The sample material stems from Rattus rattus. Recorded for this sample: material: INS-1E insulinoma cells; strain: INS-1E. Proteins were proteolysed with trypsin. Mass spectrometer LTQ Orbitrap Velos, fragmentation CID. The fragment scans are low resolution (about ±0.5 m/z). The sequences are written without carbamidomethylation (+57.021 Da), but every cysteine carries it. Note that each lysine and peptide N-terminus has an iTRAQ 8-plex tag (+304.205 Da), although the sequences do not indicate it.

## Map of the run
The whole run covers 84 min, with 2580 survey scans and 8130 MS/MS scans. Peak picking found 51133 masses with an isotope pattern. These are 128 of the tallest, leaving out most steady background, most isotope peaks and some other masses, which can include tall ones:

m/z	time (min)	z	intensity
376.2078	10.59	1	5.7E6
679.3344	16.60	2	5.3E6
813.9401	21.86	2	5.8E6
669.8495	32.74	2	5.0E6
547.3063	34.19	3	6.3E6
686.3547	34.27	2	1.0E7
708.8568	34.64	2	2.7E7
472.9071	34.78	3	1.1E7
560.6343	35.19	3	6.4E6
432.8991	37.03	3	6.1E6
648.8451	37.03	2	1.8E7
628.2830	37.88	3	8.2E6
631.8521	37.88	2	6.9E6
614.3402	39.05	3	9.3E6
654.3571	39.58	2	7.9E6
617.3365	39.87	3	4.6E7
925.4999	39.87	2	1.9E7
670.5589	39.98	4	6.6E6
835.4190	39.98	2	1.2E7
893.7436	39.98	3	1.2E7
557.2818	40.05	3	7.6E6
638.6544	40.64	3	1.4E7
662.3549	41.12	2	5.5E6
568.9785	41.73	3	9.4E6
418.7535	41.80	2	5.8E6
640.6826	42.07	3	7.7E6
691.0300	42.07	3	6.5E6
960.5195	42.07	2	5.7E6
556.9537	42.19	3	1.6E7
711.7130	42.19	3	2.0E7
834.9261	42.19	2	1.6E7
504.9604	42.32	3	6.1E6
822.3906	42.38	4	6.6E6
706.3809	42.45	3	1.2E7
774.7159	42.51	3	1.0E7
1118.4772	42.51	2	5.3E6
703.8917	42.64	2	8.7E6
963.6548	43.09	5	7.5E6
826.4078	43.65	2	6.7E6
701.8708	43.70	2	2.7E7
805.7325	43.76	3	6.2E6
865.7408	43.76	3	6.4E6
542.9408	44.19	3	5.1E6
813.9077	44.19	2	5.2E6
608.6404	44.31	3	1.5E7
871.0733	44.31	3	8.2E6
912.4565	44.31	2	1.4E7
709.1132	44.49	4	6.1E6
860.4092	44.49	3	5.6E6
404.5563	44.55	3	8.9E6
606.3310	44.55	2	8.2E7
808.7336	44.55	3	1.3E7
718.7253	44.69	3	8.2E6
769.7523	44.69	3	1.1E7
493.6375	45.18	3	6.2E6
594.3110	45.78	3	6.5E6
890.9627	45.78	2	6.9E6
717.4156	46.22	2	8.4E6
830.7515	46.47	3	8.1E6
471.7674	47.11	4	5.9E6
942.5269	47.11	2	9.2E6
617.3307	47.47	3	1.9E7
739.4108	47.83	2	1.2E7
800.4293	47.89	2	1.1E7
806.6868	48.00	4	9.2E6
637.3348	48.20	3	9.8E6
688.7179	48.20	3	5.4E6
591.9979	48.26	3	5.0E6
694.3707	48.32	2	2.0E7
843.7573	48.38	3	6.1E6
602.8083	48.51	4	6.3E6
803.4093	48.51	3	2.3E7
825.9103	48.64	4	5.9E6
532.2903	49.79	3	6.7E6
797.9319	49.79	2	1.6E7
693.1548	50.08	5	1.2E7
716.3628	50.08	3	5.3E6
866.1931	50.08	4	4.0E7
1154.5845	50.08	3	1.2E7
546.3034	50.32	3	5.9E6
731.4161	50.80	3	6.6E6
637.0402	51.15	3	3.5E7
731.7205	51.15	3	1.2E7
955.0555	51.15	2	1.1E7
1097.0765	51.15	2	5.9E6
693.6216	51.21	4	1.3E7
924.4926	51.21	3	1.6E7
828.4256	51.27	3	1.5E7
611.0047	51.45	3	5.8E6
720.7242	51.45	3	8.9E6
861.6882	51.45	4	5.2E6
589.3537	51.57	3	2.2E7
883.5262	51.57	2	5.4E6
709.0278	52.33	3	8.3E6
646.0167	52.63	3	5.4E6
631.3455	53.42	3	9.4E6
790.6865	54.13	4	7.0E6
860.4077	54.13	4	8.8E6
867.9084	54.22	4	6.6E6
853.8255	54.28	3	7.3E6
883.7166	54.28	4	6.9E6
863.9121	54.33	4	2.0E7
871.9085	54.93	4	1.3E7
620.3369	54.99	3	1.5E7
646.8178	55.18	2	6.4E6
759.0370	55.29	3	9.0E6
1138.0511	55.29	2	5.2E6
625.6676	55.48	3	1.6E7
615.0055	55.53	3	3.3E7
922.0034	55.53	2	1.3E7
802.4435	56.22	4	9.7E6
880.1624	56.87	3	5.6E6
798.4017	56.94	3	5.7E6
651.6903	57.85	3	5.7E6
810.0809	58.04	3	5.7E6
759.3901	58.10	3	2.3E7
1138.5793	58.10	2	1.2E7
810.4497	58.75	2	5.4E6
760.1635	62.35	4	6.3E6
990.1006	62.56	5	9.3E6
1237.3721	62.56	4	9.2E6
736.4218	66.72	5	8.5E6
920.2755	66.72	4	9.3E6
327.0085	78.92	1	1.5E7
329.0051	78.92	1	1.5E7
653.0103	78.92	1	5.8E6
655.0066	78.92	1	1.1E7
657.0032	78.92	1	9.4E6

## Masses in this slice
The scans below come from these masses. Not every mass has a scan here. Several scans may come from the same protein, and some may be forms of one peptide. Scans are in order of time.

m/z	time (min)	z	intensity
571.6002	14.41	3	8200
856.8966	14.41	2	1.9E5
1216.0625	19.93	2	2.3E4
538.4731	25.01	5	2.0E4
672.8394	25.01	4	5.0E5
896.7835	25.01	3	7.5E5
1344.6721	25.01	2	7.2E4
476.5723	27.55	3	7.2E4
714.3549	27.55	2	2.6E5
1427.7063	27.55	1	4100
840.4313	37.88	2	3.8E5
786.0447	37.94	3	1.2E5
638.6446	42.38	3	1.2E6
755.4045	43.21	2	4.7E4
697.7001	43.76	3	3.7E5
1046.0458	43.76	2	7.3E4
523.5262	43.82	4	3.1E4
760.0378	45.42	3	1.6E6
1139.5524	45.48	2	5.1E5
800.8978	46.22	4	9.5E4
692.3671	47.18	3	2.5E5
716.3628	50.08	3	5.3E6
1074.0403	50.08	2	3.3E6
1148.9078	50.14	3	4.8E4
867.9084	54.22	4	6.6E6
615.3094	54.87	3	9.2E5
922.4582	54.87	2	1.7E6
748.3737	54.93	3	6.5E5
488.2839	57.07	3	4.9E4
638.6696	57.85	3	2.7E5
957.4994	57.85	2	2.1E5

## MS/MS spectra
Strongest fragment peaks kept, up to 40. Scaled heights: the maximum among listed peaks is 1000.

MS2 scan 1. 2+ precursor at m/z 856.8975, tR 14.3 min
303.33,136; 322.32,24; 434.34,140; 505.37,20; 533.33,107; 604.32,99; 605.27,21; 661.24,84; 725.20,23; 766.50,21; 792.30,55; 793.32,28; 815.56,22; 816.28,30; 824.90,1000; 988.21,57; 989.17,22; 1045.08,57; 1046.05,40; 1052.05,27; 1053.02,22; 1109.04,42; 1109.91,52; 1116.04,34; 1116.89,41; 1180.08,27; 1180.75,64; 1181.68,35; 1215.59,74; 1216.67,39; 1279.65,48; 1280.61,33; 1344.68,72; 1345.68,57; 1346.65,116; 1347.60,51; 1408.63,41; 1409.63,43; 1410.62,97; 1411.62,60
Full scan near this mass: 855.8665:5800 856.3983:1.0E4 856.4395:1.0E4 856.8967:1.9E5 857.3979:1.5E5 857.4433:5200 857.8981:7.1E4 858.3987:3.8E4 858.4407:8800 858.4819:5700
Fragment ions:
  303.33 y2
  725.20 y5
  1279.65 y11
  434.34 b1
  533.33 b2
  604.32 b3
  661.24 b4
  1410.62 b10
  505.37 a2
  605.27 b3 13C
  1280.61 y11 13C
  1411.62 b10 13C
Top hit: EVAGPTEM(ox)CDQR (firm)
Protein: Utrophin (Utrn, G3V7L1, Rattus norvegicus)

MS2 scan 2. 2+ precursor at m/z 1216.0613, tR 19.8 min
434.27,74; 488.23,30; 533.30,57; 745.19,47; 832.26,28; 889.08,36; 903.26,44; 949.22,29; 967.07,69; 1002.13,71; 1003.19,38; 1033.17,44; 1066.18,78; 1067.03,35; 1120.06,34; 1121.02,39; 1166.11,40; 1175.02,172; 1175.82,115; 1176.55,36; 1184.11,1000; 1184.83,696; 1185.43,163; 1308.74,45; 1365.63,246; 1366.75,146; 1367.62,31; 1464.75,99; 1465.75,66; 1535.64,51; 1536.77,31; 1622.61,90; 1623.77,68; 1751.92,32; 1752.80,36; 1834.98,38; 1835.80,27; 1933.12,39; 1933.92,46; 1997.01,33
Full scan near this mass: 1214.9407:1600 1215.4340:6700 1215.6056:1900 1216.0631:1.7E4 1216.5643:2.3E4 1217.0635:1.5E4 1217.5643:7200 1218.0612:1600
Fragment ions:
  488.23 y4
  832.26 y7
  1308.74 y13
  1365.63 y14
  1464.75 y15
  1535.64 y16
  1622.61 y17
  1751.92 y18
  434.27 b1
  533.30 b2
  1366.75 y14 13C
  1465.75 y15 13C
  1536.77 y16 13C
  1623.77 y17 13C
  1752.80 y18 13C
Top hit: EVM(ox)ESAVGTSSGSGQSEESPR (firm)
Protein: F-box protein 28 (Fbxo28, F7EV56, Rattus norvegicus)

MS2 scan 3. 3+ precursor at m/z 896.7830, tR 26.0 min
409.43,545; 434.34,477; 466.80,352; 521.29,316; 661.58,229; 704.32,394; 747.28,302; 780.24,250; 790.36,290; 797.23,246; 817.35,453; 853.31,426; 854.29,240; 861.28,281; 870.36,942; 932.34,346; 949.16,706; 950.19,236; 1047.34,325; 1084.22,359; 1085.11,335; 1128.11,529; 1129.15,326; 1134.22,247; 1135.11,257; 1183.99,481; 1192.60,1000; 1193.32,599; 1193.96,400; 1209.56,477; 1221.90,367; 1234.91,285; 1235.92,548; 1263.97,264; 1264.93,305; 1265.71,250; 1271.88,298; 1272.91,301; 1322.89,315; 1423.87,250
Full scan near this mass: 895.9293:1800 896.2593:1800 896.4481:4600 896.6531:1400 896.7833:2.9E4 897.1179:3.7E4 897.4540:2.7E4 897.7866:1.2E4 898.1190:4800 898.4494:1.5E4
Fragment ions:
  704.32 y3
  817.35 y4
  409.43 y4^2
  932.34 y5
  466.80 y5^2
  1047.34 y6
  1322.89 y9
  661.58 y9^2
  1423.87 y10
  870.36 y14^2
  1084.22 y18^2
  1128.11 y19^2
  521.29 b2
  747.28 b4
  949.16 b6
  1209.56 b18^2
  861.28 y14-H2O^2
  950.19 b6 13C
Top hit: ESPESDTGSATTSSDDIKPR (firm)
Protein: BTB/POZ domain-containing protein 8 (Btbd8, D4A0X3, Rattus norvegicus)

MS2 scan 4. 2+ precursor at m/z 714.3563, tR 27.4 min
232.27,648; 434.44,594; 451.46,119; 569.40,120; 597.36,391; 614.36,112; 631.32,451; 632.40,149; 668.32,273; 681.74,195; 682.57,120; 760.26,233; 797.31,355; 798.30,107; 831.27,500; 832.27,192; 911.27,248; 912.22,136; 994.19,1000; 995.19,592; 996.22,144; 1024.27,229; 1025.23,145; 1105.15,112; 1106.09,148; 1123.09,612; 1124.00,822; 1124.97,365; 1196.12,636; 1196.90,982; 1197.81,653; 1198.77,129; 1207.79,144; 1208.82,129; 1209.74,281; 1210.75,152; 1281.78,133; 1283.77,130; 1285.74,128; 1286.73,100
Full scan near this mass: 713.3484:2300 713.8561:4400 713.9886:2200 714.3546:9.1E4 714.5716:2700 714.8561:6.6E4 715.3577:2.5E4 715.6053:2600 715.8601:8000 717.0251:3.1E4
Fragment ions:
  232.27 y2
  631.32 y6
  760.26 y7
  831.27 y8
  994.19 y9
  434.44 b1
  597.36 b2
  668.32 b3
  797.31 b4
  911.27 b5
  1024.27 b6
  569.40 a2
  632.40 y6 13C
  798.30 b4 13C
  832.27 y8 13C
  912.22 b5 13C
  995.19 y9 13C
  1025.23 b6 13C
Top hit: EYAENIGDGR (firm)
Protein: Beta-catenin-like protein 1 (Ctnnbl1, Q4V8K2, Rattus norvegicus)

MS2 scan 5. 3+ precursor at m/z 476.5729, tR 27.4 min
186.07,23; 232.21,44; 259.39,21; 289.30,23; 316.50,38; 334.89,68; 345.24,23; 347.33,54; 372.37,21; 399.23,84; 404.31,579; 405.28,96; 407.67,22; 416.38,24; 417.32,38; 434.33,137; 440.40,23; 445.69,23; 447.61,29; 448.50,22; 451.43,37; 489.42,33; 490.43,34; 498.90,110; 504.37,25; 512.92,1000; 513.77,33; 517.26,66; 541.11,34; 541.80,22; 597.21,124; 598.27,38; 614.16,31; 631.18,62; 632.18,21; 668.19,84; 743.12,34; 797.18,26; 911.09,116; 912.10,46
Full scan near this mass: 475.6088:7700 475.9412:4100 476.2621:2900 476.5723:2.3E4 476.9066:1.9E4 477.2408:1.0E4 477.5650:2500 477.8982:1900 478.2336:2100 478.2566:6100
The same neutral mass as scan 4, in a different charge state and at about the same time. The peaks in common include that scan's b1, b2, b3, y2 and y6.
Fragment ions:
  232.21 y2
  347.33 y3
  404.31 y4
  517.26 y5
  259.39 y5^2
  631.18 y6
  416.38 y8^2
  434.33 b1
  597.21 b2
  668.19 b3
  399.23 b4^2
  512.92 b6^2
  405.28 y4 13C
  598.27 b2 13C
  632.18 y6 13C
Top hit: EYAENIGDGR (firm)
Protein: Beta-catenin-like protein 1 (Ctnnbl1, Q4V8K2, Rattus norvegicus)

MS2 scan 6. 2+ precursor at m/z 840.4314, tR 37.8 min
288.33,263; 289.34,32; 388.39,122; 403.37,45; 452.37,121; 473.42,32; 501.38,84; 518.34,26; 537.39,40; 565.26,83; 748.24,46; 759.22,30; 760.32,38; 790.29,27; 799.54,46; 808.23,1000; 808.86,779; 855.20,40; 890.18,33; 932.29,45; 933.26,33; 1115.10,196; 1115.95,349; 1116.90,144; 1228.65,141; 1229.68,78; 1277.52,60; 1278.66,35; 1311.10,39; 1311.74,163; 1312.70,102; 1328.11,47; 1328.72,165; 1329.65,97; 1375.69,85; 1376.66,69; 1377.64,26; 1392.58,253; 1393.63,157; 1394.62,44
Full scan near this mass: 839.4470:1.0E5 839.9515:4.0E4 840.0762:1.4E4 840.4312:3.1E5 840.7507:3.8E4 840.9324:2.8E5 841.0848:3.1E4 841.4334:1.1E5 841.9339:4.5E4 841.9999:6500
Fragment ions:
  288.33 y2
  403.37 y3
  518.34 y4
  748.24 y6
  1115.95 y10
  1228.65 y11
  452.37 b1
  565.26 b2
  790.29 b4
  932.29 b6
  1277.52 b9
  1392.58 b10
  1375.69 b10-NH3
  537.39 a2
  933.26 b6 13C
  1116.90 y10 13C
  1229.68 y11 13C
  1278.66 b9 13C
  1376.66 b10-NH3 13C
  1393.63 b10 13C
Top hit: M(ox)LPQAATEDDIR (firm)
Protein: RNA-binding protein 10 (Rbm10, A6JZT6, Rattus norvegicus)

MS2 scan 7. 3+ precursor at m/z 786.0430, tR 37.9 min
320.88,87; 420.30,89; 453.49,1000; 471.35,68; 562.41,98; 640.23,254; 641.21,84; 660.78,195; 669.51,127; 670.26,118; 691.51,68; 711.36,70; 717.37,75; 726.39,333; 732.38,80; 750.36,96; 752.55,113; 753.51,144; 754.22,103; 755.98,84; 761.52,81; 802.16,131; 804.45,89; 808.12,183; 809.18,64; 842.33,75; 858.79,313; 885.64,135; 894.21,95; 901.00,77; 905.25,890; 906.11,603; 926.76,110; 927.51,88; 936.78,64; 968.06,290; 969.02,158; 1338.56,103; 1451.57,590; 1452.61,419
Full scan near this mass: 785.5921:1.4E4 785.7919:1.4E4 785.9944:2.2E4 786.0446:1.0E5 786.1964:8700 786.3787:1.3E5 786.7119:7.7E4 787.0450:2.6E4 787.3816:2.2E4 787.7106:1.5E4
Fragment ions:
  640.23 y6
  320.88 y6^2
  711.36 y7
  808.12 y8
  905.25 y9
  453.49 y9^2
  1338.56 b9
  669.51 b9^2
  1451.57 b10
  726.39 b10^2
  858.79 b13^2
  750.36 y15-H2O^2
  660.78 b9-H2O^2
  717.37 b10-H2O^2
  420.30 b1 or b4^2
  641.21 y6 13C
  809.18 y8 13C
  906.11 y9 13C
  1452.61 b10 13C
Top hit: DCCVEPGSELPPAPPPSSR (good)
Protein: Calcium/calmodulin-dependent protein kinase type 1 (Camk1, Q63450, Rattus norvegicus)

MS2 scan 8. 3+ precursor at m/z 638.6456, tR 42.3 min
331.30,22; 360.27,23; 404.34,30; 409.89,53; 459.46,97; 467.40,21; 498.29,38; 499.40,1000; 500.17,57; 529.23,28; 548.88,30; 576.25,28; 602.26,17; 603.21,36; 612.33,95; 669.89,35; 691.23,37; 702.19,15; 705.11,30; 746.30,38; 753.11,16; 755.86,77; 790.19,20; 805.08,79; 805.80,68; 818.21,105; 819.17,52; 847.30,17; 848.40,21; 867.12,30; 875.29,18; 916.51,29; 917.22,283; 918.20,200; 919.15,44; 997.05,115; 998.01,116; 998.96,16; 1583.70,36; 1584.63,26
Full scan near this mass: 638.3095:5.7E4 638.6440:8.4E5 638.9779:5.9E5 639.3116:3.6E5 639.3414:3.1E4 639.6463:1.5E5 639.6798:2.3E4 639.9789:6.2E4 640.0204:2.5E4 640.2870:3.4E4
Fragment ions:
  753.11 y6
  997.05 y8
  499.40 y8^2
  548.88 y9^2
  705.11 b4
  818.21 b5
  917.22 b6
  459.46 b6^2
  790.19 a5
  819.17 b5 13C
  918.20 b6 13C
Top hit: TSPDLVPM(ox)GDW(diox)TSR (speculative); alternatively TSPDLVP(ox)MGDW(diox)TSR (speculative)
Protein: AP-2 complex subunit alpha-2 (Ap2a2, P18484, Rattus norvegicus), if the peptide is right

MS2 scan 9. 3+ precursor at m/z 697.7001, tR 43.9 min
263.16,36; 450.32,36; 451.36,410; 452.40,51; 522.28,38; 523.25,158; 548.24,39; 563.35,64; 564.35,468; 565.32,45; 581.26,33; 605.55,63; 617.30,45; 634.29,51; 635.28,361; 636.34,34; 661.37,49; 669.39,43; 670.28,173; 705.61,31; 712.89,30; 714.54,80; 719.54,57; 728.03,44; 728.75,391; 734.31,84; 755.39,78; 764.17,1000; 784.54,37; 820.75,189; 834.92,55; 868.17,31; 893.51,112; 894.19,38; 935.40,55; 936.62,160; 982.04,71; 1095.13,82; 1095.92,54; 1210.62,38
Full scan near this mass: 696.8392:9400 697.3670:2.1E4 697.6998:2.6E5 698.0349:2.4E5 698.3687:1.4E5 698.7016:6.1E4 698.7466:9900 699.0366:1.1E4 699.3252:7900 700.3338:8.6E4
Fragment ions:
  451.36 y1
  564.35 y2
  635.28 y3
  523.25 b1
  868.17 b4
  1095.13 b6
  548.24 b6^2
  1210.62 b7
  728.75 b9^2
  764.17 b10^2
  820.75 b11^2
  617.30 y3-H2O
  670.28 b8-H2O^2
  755.39 b10-H2O^2
  734.31 y4 or y10^2
  452.40 y1 13C
  565.32 y2 13C
  636.34 y3 13C
Top hit: W(diox)TDENIDM(ox)VALK (good)
Protein: Cytoplasmic dynein 1 heavy chain 1 (Dync1h1, P38650, Rattus norvegicus)

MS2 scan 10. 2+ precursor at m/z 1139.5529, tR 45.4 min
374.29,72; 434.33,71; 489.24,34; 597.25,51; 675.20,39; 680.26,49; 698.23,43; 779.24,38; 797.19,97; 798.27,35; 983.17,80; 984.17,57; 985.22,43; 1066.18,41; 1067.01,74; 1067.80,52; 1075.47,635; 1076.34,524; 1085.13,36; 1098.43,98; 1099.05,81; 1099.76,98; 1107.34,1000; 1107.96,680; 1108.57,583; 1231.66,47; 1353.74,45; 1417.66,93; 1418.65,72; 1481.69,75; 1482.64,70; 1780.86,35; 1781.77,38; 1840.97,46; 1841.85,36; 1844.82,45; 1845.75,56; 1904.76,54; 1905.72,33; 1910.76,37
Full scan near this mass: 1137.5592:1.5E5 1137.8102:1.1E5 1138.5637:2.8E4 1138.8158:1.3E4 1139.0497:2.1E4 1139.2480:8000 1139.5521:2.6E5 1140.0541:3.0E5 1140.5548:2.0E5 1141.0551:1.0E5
Fragment ions:
  374.29 y3
  489.24 y4
  675.20 y6
  1481.69 y13
  1844.82 y16
  434.33 b1
  597.25 b2
  698.23 b3
  797.19 b4
  1904.76 b14
  680.26 b3-H2O
  779.24 b4-H2O
  798.27 b4 13C
  1482.64 y13 13C
  1845.75 y16 13C
  1905.72 b14 13C
Top hit: EYTVGEM(ox)VNLM(ox)SVDAQR (good)
Protein: ATP-binding cassette sub-family C member 3 (Abcc3, O88563, Rattus norvegicus)

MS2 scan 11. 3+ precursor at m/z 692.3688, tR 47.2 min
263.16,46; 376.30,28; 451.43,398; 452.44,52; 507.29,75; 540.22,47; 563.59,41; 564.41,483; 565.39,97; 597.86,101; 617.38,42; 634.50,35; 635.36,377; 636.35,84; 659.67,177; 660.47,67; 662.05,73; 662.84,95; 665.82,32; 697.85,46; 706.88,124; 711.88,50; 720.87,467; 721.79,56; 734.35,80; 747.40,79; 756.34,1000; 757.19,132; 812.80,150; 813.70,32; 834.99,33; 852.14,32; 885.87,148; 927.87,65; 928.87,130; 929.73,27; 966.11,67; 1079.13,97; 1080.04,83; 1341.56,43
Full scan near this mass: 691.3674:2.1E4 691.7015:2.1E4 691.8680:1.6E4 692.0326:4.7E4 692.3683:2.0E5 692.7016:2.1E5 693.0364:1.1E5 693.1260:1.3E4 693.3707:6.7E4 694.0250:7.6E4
Compared with scan 9, this peptide measures about 15.99 Da lighter. The peaks in common include that scan's y1, y2 and y3. Shifted by that mass, divided by the ion's charge: that scan's b1 to 507.29, b4 to 852.14, b6^2 to 540.22, b9^2 to 720.87, b10^2 to 756.34.
Fragment ions:
  451.43 y1
  564.41 y2
  635.36 y3
  507.29 b1
  852.14 b4
  540.22 b6^2
  597.86 b7^2
  1341.56 b8
  720.87 b9^2
  756.34 b10^2
  812.80 b11^2
  617.38 y3-H2O
  711.88 b9-H2O^2
  747.40 b10-H2O^2
  452.44 y1 13C
  565.39 y2 13C
  636.35 y3 13C
Top hit: W(ox)TDENIDM(ox)VALK (fair)
Protein: Cytoplasmic dynein 1 heavy chain 1 (Dync1h1, P38650, Rattus norvegicus), if the peptide is right

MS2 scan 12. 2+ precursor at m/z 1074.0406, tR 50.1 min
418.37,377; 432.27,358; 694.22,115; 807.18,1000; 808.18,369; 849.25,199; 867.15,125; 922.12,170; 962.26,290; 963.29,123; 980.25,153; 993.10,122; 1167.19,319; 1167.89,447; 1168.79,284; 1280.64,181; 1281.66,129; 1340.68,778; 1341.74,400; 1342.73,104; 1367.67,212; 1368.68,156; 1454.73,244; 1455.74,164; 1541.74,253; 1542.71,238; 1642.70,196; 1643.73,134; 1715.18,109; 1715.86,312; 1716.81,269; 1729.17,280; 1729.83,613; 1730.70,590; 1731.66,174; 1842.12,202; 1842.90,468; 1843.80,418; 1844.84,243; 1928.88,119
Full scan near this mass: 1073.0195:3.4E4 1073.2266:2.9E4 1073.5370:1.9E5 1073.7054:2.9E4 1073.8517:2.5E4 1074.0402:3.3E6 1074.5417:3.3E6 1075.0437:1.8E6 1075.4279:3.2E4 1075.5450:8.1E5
Fragment ions:
  432.27 y3
  694.22 y5
  1280.64 y11
  1367.67 y12
  1454.73 y13
  1541.74 y14
  1642.70 y15
  1729.83 y16
  418.37 b1
  1340.68 b11
  1715.86 b14
  1281.66 y11 13C
  1341.74 b11 13C
  1368.68 y12 13C
  1455.74 y13 13C
  1542.71 y14 13C
  1643.73 y15 13C
  1716.81 b14 13C
  1730.70 y16 13C
Top hit: LSTSSSISSADLFDEQR (firm)
Protein: ADP-ribosylation factor GTPase-activating protein 3 (Arfgap3, Q4KLN7, Rattus norvegicus)

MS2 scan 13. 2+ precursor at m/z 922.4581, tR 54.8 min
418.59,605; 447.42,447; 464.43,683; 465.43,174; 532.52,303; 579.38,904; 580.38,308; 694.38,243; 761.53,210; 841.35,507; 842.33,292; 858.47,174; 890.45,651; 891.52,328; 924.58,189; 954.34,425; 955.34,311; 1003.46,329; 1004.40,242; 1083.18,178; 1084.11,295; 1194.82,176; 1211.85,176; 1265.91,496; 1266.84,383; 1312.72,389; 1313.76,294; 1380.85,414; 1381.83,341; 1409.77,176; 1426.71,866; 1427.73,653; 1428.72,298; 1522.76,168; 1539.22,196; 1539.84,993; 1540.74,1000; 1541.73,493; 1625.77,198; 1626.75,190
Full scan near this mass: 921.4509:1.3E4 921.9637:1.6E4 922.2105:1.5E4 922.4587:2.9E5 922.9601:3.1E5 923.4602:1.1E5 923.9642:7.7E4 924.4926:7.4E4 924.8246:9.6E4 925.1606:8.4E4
Fragment ions:
  464.43 y3
  579.38 y4
  694.38 y5
  841.35 y6
  954.34 y7
  1211.85 y9
  1312.72 y10
  1426.71 y11
  418.59 b1
  532.52 b2
  761.53 b4
  890.45 b5
  1003.46 b6
  1265.91 b8
  1380.85 b9
  1409.77 y11-NH3
  465.43 y3 13C
  580.38 y4 13C
  842.33 y6 13C
  891.52 b5 13C
  955.34 y7 13C
  1004.40 b6 13C
  1266.84 b8 13C
  1313.76 y10 13C
  1381.83 b9 13C
  1427.73 y11 13C
Top hit: LNTQEIFDDW(diox)AR (good)
Protein: Cytoplasmic dynein 1 heavy chain 1 (Dync1h1, P38650, Rattus norvegicus)

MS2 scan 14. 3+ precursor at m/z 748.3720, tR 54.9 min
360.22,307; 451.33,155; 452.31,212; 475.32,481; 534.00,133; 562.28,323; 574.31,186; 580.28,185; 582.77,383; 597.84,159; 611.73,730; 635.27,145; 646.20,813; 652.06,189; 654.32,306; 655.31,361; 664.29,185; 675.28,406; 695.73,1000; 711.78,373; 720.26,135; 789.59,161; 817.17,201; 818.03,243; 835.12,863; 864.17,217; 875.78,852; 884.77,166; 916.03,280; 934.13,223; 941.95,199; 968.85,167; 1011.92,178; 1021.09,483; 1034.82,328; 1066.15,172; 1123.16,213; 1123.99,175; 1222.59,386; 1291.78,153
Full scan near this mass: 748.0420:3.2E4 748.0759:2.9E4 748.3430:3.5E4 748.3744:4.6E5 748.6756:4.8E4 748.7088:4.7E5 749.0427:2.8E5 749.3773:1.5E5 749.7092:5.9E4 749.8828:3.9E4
Fragment ions:
  360.22 y3
  475.32 y4
  574.31 y5
  675.28 y6
  835.12 y7
  934.13 y8
  1021.09 y9
  452.31 b1
  864.17 b5
  1222.59 b8
  611.73 b8^2
  655.31 b9^2
  884.77 b13^2
  1034.82 b16^2
  817.17 y7-H2O
  580.28 y11-H2O^2
  646.20 b9-H2O^2
  695.73 b10-H2O^2
  875.78 b13-H2O^2
Top hit: FSPDLW(ox)GVSVCTVDGQR (fair); alternatively FSP(ox)DLWGVSVCTVDGQR (speculative)
Protein: Glutaminase kidney isoform, mitochondrial (Gls, P13264, Rattus norvegicus), if the peptide is right

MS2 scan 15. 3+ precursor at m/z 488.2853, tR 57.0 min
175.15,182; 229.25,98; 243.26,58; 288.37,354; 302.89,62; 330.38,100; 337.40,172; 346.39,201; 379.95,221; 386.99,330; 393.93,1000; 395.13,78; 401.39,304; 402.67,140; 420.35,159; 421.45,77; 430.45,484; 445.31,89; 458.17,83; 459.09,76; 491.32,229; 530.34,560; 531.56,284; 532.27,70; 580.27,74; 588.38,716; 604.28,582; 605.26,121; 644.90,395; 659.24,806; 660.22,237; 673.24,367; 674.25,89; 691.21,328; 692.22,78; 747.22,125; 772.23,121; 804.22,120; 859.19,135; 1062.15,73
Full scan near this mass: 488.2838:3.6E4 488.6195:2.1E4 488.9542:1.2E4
Fragment ions:
  175.15 y1
  288.37 y2
  401.39 y3
  530.34 y4
  659.24 y5
  330.38 y5^2
  772.23 y6
  386.99 y6^2
  430.45 y7^2
  420.35 b1
  491.32 b2
  604.28 b3
  302.89 b3^2
  691.21 b4
  346.39 b4^2
  402.67 b5^2
  532.27 b7^2
  588.38 b8^2
  644.90 b9^2
  393.93 b5-H2O^2
  458.17 b6-H2O^2
  605.26 b3 13C
  660.22 y5 13C
  692.22 b4 13C
Top hit: DALSLEEILR (firm)
Protein: Spire-type actin nucleation factor 1 (Spire1, A0A0G2JZR0, Rattus norvegicus)

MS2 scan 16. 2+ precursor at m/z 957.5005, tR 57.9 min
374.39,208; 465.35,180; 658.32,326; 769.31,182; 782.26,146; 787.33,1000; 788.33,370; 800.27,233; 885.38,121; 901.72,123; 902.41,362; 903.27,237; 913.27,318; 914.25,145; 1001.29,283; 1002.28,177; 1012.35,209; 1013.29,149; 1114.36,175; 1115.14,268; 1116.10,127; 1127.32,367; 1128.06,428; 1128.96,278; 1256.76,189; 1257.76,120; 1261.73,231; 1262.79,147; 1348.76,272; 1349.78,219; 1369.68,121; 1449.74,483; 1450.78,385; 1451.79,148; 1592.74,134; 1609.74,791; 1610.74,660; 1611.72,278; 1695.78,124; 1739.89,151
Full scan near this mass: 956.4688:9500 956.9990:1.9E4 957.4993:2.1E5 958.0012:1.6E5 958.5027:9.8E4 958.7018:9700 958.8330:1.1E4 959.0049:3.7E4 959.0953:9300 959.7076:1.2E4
Fragment ions:
  658.32 y6
  787.33 y7
  902.41 y8
  1001.29 y9
  1114.36 y10
  1261.73 y11
  1348.76 y12
  1449.74 y13
  465.35 b1
  800.27 b4
  913.27 b5
  1012.35 b6
  1127.32 b7
  1256.76 b8
  1369.68 b9
  1739.89 b13
  769.31 y7-H2O
  782.26 b4-H2O
  885.38 a5 or y8-NH3
  788.33 y7 13C
  903.27 y8 13C
  914.25 b5 13C
  1002.28 y9 13C
  1013.29 b6 13C
  1257.76 b8 13C
  1262.79 y11 13C
  1349.78 y12 13C
  1450.78 y13 13C
Top hit: CTSFLVDELGVVDR (firm)
Protein: Mitofusin-2 (Mfn2, Q8R500, Rattus norvegicus)

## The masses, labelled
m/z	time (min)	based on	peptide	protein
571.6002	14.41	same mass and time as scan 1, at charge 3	EVAGPTEM(ox)CDQR	Utrn
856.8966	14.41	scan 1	EVAGPTEM(ox)CDQR	Utrn
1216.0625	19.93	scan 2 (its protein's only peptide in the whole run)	EVM(ox)ESAVGTSSGSGQSEESPR	Fbxo28 (rests on one peptide)
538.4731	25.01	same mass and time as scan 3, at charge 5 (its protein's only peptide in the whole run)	ESPESDTGSATTSSDDIKPR	Btbd8 (rests on one peptide)
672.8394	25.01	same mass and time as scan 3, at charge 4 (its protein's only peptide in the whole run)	ESPESDTGSATTSSDDIKPR	Btbd8 (rests on one peptide)
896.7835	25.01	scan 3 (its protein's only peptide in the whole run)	ESPESDTGSATTSSDDIKPR	Btbd8 (rests on one peptide)
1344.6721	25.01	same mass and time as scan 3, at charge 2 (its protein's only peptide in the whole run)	ESPESDTGSATTSSDDIKPR	Btbd8 (rests on one peptide)
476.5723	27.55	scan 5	EYAENIGDGR	Ctnnbl1
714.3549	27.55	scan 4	EYAENIGDGR	Ctnnbl1
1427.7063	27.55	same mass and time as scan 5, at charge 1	EYAENIGDGR	Ctnnbl1
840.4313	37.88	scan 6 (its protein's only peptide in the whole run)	M(ox)LPQAATEDDIR	Rbm10 (rests on one peptide)
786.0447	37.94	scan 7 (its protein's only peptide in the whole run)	DCCVEPGSELPPAPPPSSR	Camk1 (rests on one peptide)
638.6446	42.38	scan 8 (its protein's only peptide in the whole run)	TSPDLVPM(ox)GDW(diox)TSR (only a guess)	Ap2a2, if the peptide is right (rests on one peptide)
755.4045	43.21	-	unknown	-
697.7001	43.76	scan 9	W(diox)TDENIDM(ox)VALK	Dync1h1
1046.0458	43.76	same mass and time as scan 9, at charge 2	W(diox)TDENIDM(ox)VALK	Dync1h1
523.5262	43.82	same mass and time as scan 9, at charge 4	W(diox)TDENIDM(ox)VALK	Dync1h1
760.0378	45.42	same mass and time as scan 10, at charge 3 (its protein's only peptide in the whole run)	EYTVGEM(ox)VNLM(ox)SVDAQR	Abcc3 (rests on one peptide)
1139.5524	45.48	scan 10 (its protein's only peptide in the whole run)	EYTVGEM(ox)VNLM(ox)SVDAQR	Abcc3 (rests on one peptide)
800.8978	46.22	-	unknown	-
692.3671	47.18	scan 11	W(ox)TDENIDM(ox)VALK (uncertain)	Dync1h1, if the peptide is right
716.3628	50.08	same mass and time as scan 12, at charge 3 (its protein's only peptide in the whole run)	LSTSSSISSADLFDEQR	Arfgap3 (rests on one peptide)
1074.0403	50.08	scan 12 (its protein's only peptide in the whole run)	LSTSSSISSADLFDEQR	Arfgap3 (rests on one peptide)
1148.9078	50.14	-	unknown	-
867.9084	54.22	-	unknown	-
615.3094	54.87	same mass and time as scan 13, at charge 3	LNTQEIFDDW(diox)AR	Dync1h1
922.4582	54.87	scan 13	LNTQEIFDDW(diox)AR	Dync1h1
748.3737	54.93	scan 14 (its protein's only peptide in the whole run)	FSPDLW(ox)GVSVCTVDGQR (uncertain)	Gls, if the peptide is right (rests on one peptide)
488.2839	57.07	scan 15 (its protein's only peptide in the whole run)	DALSLEEILR	Spire1 (rests on one peptide)
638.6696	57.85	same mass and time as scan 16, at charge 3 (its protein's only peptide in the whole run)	CTSFLVDELGVVDR	Mfn2 (rests on one peptide)
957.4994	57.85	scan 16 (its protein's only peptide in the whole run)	CTSFLVDELGVVDR	Mfn2 (rests on one peptide)

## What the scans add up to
- Scans 9 and 13: 2 peptides of Cytoplasmic dynein 1 heavy chain 1 (Dync1h1, P38650, Rattus norvegicus). These scans cover residues 691-702 and 2843-2854 of its 4644 residues. Scan 11 may belong here too.